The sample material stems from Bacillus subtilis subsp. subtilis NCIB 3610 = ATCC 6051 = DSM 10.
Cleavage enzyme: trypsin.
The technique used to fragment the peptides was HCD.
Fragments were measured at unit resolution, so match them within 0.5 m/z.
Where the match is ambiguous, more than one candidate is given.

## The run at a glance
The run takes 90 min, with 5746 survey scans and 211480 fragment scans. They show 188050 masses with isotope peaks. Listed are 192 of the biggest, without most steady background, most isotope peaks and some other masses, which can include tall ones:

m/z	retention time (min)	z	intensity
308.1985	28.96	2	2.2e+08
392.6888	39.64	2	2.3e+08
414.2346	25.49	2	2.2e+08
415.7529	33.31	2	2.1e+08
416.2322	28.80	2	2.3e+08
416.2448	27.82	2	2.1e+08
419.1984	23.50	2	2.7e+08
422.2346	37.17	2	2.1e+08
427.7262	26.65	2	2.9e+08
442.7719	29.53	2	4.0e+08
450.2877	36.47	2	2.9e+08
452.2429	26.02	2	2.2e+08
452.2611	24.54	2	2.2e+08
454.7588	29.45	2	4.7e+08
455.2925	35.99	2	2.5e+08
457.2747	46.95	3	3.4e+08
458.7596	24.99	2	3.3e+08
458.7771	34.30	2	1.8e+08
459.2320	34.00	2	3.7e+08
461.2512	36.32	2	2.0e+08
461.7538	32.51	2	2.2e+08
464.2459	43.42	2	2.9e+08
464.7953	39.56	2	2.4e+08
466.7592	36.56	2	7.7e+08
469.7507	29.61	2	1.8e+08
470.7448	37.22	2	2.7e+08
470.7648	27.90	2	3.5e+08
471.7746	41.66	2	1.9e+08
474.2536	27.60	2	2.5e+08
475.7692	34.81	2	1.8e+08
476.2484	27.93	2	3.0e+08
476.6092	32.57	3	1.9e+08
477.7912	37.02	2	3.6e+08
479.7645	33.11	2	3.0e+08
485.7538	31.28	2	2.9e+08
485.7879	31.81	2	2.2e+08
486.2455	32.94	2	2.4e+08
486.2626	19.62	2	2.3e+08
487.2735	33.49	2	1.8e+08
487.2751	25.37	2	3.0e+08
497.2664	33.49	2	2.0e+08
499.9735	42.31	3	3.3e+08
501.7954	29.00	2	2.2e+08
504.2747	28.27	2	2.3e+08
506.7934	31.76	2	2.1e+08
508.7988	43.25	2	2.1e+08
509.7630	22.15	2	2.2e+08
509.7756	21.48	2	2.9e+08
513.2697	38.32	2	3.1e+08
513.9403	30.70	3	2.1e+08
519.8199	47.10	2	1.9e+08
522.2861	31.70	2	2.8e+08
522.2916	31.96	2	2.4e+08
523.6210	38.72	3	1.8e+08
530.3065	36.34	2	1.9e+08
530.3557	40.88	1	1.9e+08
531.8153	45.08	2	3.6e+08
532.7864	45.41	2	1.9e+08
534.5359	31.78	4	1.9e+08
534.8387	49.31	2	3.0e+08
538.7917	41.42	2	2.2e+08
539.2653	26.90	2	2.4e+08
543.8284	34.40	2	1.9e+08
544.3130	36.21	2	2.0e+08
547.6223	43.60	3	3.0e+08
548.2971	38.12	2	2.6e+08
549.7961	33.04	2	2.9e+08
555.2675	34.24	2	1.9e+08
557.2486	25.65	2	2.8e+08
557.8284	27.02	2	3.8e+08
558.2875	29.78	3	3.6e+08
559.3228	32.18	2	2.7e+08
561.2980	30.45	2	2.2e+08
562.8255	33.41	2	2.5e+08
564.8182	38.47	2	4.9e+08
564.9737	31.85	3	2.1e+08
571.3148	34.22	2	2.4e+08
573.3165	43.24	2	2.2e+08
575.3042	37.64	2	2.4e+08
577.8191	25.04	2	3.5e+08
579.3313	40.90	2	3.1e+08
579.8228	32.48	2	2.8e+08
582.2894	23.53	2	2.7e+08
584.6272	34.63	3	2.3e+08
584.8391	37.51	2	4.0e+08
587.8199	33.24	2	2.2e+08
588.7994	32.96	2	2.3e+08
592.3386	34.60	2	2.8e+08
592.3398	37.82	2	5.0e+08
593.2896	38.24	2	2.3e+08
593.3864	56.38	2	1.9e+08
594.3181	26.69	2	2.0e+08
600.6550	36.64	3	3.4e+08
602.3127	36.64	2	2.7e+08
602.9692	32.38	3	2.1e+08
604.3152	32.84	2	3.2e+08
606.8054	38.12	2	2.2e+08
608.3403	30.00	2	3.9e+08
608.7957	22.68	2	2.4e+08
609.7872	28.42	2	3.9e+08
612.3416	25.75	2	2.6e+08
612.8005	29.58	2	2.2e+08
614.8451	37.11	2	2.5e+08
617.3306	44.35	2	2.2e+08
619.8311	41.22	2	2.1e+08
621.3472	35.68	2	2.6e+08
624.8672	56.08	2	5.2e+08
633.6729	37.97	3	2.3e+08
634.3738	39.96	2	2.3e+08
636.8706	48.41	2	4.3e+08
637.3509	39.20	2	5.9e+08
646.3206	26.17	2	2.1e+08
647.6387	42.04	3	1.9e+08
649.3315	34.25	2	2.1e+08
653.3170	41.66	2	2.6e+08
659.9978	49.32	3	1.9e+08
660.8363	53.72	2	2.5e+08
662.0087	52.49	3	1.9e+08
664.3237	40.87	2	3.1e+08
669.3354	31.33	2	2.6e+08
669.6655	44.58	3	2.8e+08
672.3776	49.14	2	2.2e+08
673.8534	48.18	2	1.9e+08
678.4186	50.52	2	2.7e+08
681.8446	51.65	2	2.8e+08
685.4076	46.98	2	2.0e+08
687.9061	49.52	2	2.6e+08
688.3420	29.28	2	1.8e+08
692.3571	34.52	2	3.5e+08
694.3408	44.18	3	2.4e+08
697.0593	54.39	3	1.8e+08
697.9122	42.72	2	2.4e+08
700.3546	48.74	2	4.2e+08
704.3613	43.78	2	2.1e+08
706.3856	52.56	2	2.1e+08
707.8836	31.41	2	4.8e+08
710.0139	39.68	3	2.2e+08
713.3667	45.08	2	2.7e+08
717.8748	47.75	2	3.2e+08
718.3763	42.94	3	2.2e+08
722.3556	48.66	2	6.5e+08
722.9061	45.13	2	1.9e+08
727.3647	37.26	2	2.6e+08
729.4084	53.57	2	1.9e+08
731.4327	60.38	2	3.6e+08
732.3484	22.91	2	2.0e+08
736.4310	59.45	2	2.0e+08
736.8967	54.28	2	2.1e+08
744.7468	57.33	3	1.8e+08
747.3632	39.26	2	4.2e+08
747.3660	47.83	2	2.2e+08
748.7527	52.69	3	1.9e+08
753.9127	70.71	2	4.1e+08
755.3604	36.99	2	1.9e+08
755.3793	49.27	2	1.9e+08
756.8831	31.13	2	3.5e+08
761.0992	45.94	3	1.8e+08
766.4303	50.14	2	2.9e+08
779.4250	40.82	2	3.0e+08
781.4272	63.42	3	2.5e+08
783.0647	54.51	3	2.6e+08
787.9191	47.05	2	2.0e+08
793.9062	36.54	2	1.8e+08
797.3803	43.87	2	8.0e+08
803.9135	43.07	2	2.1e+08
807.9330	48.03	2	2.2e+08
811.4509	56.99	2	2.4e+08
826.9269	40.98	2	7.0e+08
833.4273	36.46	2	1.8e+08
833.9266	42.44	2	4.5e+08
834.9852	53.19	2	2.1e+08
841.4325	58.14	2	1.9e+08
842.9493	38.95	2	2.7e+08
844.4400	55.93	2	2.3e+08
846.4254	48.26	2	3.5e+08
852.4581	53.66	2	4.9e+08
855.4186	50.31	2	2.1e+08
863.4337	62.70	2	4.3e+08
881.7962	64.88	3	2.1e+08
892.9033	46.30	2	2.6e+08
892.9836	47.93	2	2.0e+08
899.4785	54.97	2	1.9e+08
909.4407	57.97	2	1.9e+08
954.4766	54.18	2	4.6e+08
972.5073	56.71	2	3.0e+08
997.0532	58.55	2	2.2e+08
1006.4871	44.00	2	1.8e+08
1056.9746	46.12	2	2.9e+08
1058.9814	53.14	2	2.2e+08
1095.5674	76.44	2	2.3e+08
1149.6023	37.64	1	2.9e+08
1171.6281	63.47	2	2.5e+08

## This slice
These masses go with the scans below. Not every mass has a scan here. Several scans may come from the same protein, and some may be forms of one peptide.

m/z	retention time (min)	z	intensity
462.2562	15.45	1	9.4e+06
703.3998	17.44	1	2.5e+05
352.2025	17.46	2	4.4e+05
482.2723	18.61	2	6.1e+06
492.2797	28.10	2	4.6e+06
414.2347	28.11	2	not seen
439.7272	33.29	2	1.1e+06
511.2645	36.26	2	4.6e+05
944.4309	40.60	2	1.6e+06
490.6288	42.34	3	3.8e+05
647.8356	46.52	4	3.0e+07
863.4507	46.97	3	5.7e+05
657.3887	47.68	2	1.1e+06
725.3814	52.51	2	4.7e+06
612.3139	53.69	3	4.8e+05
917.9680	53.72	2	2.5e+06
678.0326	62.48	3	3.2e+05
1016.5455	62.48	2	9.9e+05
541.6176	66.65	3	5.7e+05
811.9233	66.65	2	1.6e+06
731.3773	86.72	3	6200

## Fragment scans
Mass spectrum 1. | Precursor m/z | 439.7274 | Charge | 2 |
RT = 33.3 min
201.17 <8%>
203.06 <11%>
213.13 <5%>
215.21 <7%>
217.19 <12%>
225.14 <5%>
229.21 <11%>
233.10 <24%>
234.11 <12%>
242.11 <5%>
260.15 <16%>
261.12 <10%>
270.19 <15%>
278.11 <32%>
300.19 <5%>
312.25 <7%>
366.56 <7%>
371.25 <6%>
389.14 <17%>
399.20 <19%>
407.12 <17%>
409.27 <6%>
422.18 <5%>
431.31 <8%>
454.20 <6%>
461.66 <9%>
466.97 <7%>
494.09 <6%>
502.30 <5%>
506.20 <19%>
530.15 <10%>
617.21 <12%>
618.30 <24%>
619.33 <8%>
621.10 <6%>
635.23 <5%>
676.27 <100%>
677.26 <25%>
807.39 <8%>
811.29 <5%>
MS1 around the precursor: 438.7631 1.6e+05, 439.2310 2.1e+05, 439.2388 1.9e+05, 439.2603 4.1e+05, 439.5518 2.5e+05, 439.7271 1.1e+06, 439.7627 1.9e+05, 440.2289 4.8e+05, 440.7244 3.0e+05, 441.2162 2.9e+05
Fragment ions:
y2+	278.11
y3+	407.12
y4+	506.20
y5+	619.33
y6+	676.27
y7+	807.39
b2+	203.06
y3-H2O+	389.14
b3-H2O+	242.11
b5-H2O+	454.20
b3+ or y2-H2O+	260.15
y6+ isotope	677.26
Suggested sequence: AMGLVEMK
How sure: confident
Lower-ranked matches: none found
From: GntR-type transcriptional regulator (lutR, A0A060A016)

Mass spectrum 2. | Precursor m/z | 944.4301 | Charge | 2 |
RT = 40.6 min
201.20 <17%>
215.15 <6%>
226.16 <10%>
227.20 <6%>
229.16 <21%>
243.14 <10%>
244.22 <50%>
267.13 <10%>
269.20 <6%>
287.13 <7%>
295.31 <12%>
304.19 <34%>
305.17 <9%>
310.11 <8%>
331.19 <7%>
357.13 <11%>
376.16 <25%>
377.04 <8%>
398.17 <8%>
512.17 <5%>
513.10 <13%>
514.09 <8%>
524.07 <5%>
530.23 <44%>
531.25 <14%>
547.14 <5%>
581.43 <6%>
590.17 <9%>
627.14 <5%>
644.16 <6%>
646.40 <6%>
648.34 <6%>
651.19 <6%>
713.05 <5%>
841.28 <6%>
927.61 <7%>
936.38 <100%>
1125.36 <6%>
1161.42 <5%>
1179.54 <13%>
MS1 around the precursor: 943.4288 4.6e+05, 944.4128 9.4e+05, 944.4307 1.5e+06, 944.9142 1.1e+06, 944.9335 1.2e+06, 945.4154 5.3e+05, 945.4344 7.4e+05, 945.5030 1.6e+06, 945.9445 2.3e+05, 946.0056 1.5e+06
Fragment ions:
y2+	310.11
y4+	512.17
y6+	713.05
y8+	841.28
b2+	229.16
b3+	376.16
y11-H2O+	1179.54
y11-H2O++	590.17
a2+	201.20
parent-NH3++	936.38
b3+ isotope	377.04
Suggested sequence: DIFFAPNQNGASNSDYK
How sure: probable
Lower-ranked matches: none found
From: Uncharacterized protein YlbL (ylbL, O34470)

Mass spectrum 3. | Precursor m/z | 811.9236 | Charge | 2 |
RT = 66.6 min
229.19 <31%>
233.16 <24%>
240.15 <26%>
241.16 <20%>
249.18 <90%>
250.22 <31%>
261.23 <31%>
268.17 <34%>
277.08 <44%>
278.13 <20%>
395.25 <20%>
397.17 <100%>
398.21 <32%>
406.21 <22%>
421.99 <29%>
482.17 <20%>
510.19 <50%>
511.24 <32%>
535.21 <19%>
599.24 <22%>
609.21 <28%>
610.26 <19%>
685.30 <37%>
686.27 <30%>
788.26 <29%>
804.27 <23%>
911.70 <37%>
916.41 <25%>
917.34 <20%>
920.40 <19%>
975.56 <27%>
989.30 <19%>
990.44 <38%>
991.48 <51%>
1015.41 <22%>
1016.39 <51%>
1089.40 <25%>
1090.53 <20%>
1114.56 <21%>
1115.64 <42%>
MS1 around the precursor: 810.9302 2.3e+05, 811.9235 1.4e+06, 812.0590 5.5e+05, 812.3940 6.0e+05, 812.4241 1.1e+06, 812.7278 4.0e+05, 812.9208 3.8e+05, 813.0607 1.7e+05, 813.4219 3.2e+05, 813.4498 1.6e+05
Fragment ions:
y9+	989.30
y11++	609.21
b2+	277.08
b3+	406.21
b4+	535.21
a2+	249.18
Suggested sequence: IYEEVADALLDMIK
How sure: probable
Lower-ranked matches: none found
From: GntR-type transcriptional regulator (lutR, A0A060A016)

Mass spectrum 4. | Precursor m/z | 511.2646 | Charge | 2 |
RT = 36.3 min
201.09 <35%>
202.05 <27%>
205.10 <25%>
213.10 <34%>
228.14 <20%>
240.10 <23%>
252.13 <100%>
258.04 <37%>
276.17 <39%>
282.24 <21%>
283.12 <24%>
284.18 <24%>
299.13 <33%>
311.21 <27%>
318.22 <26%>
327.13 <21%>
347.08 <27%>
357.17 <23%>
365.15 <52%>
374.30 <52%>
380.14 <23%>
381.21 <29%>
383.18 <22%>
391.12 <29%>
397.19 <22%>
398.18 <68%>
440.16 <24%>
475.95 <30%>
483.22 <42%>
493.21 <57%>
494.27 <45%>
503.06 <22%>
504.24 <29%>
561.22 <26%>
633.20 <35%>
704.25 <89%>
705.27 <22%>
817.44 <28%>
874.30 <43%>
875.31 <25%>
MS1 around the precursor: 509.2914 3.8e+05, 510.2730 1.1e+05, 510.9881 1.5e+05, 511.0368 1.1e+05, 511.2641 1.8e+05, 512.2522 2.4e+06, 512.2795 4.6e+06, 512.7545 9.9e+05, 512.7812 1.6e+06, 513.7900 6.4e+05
Fragment ions:
y2+	276.17
y3+	391.12
y4+	504.24
y5+	633.20
y6+	704.25
y7+	817.44
y8+	874.30
b2+	205.10
b3+	318.22
parent-NH3++	503.06
y6+ isotope	705.27
Suggested sequence: FGIAEIDEK
How sure: confident
Lower-ranked matches: none found
From: Glucose-1-phosphate thymidylyltransferase (rmlA, P39629)

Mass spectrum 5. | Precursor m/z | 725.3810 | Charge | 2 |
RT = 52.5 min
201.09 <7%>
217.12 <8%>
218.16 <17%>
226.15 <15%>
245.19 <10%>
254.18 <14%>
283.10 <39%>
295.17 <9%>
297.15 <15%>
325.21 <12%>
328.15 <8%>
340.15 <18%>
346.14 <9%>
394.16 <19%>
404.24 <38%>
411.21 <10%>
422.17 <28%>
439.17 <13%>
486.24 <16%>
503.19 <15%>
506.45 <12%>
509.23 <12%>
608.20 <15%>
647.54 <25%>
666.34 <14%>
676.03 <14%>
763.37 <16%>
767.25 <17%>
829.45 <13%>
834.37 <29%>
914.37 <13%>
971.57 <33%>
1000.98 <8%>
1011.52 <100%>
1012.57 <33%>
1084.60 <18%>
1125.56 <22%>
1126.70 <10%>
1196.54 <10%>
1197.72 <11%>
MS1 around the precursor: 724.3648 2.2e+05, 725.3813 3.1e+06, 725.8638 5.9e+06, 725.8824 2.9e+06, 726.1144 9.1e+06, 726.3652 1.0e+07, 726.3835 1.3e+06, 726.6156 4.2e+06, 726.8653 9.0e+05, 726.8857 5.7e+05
Fragment ions:
y2+	218.16
y3+	404.24
y4+	503.19
y5+	666.34
y7+	914.37
y8+	1011.52
y8++	506.45
y9+	1125.56
y10+	1196.54
y11++	647.54
y12++	676.03
b3+	254.18
b4+	325.21
b5+	439.17
y2-NH3+	201.09
y4-NH3+	486.24
b5-NH3+	422.17
a3+	226.15
a4+	297.15
a5+	411.21
y8+ isotope	1012.57
y9+ isotope	1126.70
Suggested sequence: VGPANPFTYVWAK
How sure: confident
Lower-ranked matches: none found
From: Uncharacterized protein YlbL (ylbL, O34470)

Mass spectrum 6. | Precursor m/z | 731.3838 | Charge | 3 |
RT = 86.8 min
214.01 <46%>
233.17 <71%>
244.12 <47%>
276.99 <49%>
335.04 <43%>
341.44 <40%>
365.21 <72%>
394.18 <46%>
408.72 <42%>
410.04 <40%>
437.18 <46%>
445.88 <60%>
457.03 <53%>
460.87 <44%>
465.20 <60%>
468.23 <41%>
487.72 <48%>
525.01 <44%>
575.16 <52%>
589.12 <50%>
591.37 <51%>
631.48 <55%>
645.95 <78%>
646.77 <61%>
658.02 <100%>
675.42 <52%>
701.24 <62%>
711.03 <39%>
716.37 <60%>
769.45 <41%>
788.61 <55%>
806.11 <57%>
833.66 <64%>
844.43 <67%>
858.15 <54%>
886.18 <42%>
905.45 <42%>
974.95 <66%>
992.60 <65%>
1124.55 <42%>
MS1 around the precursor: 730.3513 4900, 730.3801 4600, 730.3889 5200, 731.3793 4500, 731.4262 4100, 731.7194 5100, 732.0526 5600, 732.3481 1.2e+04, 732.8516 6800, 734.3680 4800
Fragment ions: nothing assigned
Suggested sequence: no reliable match

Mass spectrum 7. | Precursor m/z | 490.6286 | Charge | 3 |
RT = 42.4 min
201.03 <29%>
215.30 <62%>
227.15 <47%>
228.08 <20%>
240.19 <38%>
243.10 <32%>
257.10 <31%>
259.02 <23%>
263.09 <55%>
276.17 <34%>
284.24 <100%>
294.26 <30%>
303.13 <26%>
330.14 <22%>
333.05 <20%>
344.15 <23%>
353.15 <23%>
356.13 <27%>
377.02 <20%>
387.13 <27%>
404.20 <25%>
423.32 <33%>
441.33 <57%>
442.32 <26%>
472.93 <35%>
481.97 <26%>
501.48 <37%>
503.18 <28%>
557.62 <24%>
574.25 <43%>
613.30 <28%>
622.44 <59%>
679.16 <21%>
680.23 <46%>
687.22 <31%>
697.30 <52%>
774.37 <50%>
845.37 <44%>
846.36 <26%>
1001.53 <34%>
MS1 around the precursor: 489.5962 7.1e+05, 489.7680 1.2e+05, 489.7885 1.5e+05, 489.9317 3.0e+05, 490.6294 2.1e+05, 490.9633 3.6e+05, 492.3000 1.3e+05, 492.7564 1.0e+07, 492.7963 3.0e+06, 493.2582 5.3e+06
Fragment ions:
y2+	303.13
y4+	503.18
y5+	574.25
y6+	687.22
y6++	344.15
y7+	774.37
y7+++	259.02
y8+	845.37
y8++	423.32
y9++	472.93
y10+	1001.53
y10++	501.48
y11++	557.62
y12++	622.44
y13++	679.16
b2+	227.15
b3+	356.13
y12-H2O++	613.30
y8+ isotope	846.36
Suggested sequence: LLEIGVASLAAEKR
How sure: confident
Lower-ranked matches: none found
From: GntR-type transcriptional regulator (lutR, A0A060A016)

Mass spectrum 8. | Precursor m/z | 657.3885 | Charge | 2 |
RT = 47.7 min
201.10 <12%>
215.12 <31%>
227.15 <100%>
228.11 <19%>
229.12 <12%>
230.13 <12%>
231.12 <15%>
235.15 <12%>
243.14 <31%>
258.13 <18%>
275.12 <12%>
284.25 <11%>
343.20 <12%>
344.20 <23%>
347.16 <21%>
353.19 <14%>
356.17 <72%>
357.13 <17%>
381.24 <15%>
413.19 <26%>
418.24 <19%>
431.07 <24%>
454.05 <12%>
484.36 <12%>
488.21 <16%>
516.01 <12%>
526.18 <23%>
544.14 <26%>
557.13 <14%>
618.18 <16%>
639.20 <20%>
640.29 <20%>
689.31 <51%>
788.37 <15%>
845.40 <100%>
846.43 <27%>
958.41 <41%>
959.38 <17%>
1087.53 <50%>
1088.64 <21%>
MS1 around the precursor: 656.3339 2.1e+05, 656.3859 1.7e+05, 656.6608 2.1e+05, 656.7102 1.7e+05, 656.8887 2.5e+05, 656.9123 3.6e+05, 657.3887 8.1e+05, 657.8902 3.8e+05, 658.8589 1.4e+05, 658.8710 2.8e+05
Relative to scan 7, the neutral mass is about 156.10 Da lighter. The peaks in common include scan 7's b2+ and b3+. Shifted by that mass: that scan's y4+ to 347.16 (y3+ here), y5+ to 418.24 (y4+ here), y7+ to 618.18 (y6+ here), y8+ to 689.31 (y7+ here), y10+ to 845.40 (y9+ here).
Fragment ions:
y3+	347.16
y4+	418.24
y6+	618.18
y7+	689.31
y8+	788.37
y9+	845.40
y10+	958.41
y11+	1087.53
b2+	227.15
b3+	356.17
b5+	526.18
y2-H2O+	258.13
b3+ isotope	357.13
y9+ isotope	846.43
y10+ isotope	959.38
y11+ isotope	1088.64
Suggested sequence: LLEIGVASLAAEK
How sure: confident
Lower-ranked matches: none found
From: GntR-type transcriptional regulator (lutR, A0A060A016)

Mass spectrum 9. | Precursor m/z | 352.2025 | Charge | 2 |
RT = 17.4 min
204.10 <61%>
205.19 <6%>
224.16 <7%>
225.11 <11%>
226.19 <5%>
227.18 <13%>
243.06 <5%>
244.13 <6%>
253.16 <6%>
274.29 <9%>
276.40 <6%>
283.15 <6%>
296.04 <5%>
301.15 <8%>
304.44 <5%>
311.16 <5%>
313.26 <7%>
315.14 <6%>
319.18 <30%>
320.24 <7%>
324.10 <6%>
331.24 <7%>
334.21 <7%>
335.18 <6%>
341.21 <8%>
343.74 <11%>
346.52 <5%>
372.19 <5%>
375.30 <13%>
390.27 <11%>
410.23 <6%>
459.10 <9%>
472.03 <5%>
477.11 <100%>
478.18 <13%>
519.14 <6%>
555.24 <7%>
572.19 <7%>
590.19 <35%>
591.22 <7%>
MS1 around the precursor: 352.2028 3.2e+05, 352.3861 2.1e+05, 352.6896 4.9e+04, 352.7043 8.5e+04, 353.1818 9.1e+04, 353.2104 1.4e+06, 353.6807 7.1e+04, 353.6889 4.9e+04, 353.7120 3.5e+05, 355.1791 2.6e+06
Fragment ions:
y2+	204.10
y3+	319.18
y4+	390.27
y5+	477.11
y6+	590.19
b2+	227.18
y3-H2O+	301.15
y4-H2O+	372.19
y5-H2O+	459.10
y6-H2O+	572.19
y5+ isotope	478.18
y6+ isotope	591.22
Suggested sequence: IISADGK
How sure: confident
Lower-ranked matches: none found
From: Uncharacterized protein YlbL (ylbL, O34470)

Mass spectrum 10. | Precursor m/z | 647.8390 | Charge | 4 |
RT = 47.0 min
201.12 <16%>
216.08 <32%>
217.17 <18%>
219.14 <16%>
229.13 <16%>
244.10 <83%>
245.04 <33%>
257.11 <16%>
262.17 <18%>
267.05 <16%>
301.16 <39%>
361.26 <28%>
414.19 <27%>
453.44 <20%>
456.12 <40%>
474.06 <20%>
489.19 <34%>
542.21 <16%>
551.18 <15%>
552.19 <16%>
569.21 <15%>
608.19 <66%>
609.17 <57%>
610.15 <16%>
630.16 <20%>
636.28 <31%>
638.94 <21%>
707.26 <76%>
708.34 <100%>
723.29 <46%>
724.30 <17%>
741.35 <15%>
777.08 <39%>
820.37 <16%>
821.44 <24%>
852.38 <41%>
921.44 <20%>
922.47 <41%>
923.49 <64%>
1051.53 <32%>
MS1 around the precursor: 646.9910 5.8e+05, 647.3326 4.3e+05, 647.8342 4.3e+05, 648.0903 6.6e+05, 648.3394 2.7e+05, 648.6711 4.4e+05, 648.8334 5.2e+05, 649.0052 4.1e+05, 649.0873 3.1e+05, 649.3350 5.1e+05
Fragment ions:
y2+	262.17
y3+	361.26
y4+	489.19
y5+	636.28
y6+	723.29
y7+	852.38
y8+	923.49
b3+	301.16
b4+	414.19
b5+	542.21
b14++	741.35
b15++	777.08
b9-H2O+	921.44
b9-NH3+	922.47
y6+ isotope	724.30
Suggested sequence: NGELKPGDKLDSVQALAESFQVSR
How sure: confident
Lower-ranked matches: none found
From: GntR-type transcriptional regulator (lutR, A0A060A016)

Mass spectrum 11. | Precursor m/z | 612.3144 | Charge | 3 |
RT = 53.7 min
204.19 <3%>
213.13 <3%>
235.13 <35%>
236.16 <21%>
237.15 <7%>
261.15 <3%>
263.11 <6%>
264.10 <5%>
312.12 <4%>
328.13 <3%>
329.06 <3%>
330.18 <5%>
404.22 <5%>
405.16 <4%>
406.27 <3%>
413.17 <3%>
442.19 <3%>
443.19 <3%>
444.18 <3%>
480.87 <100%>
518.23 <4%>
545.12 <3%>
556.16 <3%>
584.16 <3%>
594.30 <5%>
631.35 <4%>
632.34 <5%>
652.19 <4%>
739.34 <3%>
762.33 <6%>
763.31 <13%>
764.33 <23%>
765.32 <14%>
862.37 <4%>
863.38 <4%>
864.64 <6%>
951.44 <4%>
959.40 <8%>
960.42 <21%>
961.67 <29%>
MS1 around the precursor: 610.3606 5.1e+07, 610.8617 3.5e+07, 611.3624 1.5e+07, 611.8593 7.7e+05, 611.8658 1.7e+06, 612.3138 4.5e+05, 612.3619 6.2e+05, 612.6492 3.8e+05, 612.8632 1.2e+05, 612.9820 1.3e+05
Fragment ions:
y2+	261.15
y5+	652.19
y8+	951.44
y13++	763.31
b2+	213.13
Suggested sequence: IVPVDTMQDAIDYLNK
How sure: probable
Lower-ranked matches: none found
From: Uncharacterized protein YlbL (ylbL, O34470)

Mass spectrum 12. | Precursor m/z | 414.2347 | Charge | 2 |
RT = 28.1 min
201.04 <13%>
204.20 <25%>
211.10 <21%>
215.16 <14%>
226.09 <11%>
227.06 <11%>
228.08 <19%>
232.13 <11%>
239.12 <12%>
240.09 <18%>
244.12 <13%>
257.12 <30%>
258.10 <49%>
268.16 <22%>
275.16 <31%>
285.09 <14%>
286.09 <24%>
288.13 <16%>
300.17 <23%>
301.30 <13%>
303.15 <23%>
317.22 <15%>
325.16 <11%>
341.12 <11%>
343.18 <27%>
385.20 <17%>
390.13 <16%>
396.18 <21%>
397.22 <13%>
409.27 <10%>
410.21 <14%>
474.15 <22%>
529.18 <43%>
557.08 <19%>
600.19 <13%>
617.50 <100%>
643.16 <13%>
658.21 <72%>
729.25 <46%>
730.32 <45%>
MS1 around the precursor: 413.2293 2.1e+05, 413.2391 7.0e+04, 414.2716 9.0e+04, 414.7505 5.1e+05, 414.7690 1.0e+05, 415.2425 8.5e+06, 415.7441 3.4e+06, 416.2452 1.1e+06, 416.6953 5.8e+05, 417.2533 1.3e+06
Fragment ions:
y2+	275.16
y3+	390.13
y6+	617.50
b2+	211.10
b3+	268.16
b4+	325.16
y2-H2O+	257.12
y2-NH3+	258.10
a3+	240.09
Suggested sequence: PIGGIDQK
How sure: confident
Lower-ranked matches: none found
From: Uncharacterized protein YlbL (ylbL, O34470)

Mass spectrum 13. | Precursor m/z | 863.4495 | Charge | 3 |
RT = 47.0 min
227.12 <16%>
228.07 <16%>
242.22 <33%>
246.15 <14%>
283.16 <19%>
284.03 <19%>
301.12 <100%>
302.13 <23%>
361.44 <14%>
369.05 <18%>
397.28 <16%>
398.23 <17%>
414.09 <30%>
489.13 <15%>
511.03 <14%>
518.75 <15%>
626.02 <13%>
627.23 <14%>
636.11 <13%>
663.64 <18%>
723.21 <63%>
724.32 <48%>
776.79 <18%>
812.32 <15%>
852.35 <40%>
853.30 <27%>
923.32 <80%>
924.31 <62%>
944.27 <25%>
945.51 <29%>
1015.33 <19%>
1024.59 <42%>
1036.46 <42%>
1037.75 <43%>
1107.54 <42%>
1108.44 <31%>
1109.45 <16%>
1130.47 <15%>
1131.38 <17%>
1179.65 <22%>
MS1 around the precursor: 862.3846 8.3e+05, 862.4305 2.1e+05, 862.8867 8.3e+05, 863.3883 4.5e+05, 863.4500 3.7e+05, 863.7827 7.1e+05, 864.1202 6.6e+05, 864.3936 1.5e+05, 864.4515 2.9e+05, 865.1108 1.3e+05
The same neutral mass as scan 10, in a different charge state and at about the same time. Recurring here: scan 10's b3+, b4+, b15++, y4+, y6+, y7+ and y8+.
Fragment ions:
y4+	489.13
y6+	723.21
y7+	852.35
y8+	923.32
y9+	1036.46
y9++	518.75
y10+	1107.54
b3+	301.12
b4+	414.09
b15++	776.79
b3-NH3+	284.03
y7+ isotope	853.30
y10+ isotope	1108.44
Suggested sequence: NGELKPGDKLDSVQALAESFQVSR
How sure: probable
Lower-ranked matches: none found
From: GntR-type transcriptional regulator (lutR, A0A060A016)

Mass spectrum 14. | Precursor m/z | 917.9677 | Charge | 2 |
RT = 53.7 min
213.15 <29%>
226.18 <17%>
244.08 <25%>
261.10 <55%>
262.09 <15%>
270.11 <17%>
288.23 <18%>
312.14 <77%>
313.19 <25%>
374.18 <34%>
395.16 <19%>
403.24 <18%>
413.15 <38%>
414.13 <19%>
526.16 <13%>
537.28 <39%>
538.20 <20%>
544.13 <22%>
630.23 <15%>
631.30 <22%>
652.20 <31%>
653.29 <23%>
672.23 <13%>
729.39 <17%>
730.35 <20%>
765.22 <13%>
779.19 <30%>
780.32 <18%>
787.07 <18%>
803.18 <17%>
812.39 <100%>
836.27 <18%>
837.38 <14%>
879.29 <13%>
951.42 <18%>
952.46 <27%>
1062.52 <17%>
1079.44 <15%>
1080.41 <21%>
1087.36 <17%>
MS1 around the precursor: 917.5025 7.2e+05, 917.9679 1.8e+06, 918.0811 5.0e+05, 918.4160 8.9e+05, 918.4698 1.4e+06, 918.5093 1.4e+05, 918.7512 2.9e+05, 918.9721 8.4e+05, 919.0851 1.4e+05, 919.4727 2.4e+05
The same neutral mass as scan 11, in a different charge state and at about the same time. Shared peaks include scan 11's b2+, y2+, y5+ and y8+.
Fragment ions:
y2+	261.10
y3+	374.18
y4+	537.28
y5+	652.20
y6+	765.22
y7+	836.27
y8+	951.42
y9+	1079.44
y14++	812.39
b2+	213.15
y2-NH3+	244.08
Suggested sequence: IVPVDTMQDAIDYLNK
How sure: confident
Lower-ranked matches: none found
From: Uncharacterized protein YlbL (ylbL, O34470)

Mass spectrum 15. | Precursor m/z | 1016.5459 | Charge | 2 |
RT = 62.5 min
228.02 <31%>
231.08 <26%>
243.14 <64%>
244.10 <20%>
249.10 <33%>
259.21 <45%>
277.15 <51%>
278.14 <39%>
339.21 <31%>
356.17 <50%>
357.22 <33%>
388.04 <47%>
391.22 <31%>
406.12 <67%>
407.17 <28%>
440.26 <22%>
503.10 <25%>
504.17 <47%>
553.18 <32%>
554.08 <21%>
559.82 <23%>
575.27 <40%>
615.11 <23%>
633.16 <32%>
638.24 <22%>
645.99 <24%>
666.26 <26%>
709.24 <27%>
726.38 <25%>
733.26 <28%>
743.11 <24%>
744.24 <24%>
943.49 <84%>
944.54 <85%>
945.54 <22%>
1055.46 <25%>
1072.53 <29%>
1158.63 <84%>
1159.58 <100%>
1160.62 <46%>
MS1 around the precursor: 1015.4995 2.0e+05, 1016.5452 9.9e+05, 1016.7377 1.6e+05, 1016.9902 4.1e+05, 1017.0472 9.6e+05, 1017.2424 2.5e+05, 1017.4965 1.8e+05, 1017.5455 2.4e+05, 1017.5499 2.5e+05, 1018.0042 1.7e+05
Fragment ions:
y2+	278.14
y3+	391.22
y4+	504.17
y5+	575.27
y9+	943.49
y11+	1158.63
b2+	277.15
b3+	406.12
b5+	633.16
b3-H2O+	388.04
b5-H2O+	615.11
b9-NH3+	1072.53
a2+	249.10
a6+ or y7+	733.26
Suggested sequence: EFELNQISQPLSAALLMK
How sure: confident
Lower-ranked matches: none found
From: GntR-type transcriptional regulator (lutR, A0A060A016)

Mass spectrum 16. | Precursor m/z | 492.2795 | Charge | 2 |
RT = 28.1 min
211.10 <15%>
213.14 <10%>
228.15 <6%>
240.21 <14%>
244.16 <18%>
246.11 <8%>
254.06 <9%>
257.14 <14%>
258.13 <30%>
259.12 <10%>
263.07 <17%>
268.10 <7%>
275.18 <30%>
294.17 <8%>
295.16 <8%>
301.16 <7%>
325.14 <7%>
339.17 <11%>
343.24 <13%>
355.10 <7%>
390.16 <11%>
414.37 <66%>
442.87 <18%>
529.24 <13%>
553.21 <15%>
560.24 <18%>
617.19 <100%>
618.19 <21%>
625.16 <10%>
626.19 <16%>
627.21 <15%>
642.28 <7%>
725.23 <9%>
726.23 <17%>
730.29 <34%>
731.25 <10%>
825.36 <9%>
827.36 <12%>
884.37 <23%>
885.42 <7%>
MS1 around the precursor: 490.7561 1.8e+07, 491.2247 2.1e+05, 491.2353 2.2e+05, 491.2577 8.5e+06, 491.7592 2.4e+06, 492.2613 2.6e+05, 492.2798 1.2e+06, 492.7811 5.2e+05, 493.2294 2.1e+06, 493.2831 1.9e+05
Relative to scan 12, the neutral mass is about 156.09 Da heavier. The peaks in common include that scan's y2+, y3+ and y6+.
Fragment ions:
y2+	275.18
y3+	390.16
y5+	560.24
y6+	617.19
y7+	730.29
y8+	827.36
y8++	414.37
y9+	884.37
y9++	442.87
b3+	254.06
y2-H2O+	257.14
y2-NH3+	258.13
a4+	339.17
y6+ isotope	618.19
y7+ isotope	731.25
y9+ isotope	885.42
Suggested sequence: VGPIGGIDQK
How sure: confident
Lower-ranked matches: none found
From: Uncharacterized protein YlbL (ylbL, O34470)

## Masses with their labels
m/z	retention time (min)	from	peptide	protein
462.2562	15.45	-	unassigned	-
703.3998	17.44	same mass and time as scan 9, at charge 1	IISADGK	ylbL
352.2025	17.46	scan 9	IISADGK	ylbL
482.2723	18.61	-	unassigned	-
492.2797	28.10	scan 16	VGPIGGIDQK	ylbL
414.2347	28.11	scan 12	PIGGIDQK	ylbL
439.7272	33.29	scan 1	AMGLVEMK	lutR
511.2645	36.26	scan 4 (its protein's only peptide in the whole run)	FGIAEIDEK	rmlA (rests on one peptide)
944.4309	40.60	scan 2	DIFFAPNQNGASNSDYK	ylbL
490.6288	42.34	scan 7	LLEIGVASLAAEKR	lutR
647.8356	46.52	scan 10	NGELKPGDKLDSVQALAESFQVSR	lutR
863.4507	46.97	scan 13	NGELKPGDKLDSVQALAESFQVSR	lutR
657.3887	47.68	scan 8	LLEIGVASLAAEK	lutR
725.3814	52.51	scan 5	VGPANPFTYVWAK	ylbL
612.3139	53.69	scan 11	IVPVDTMQDAIDYLNK	ylbL
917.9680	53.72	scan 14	IVPVDTMQDAIDYLNK	ylbL
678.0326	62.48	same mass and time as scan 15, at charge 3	EFELNQISQPLSAALLMK	lutR
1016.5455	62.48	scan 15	EFELNQISQPLSAALLMK	lutR
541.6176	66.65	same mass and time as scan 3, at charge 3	IYEEVADALLDMIK	lutR
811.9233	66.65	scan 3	IYEEVADALLDMIK	lutR
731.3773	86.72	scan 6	unassigned	-

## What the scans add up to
- Scans 1, 3, 7, 8, 10, 13 and 15: 6 peptides of GntR-type transcriptional regulator (lutR, A0A060A016). These scans cover residues 11-48, 60-67, 76-93 and 106-119 of its 240 residues.
- Scans 2, 5, 9, 11, 12, 14 and 16: 6 peptides of Uncharacterized protein YlbL (ylbL, O34470). These scans cover residues 61-73, 151-157, 270-279, 289-305 and 320-335 of its 341 residues.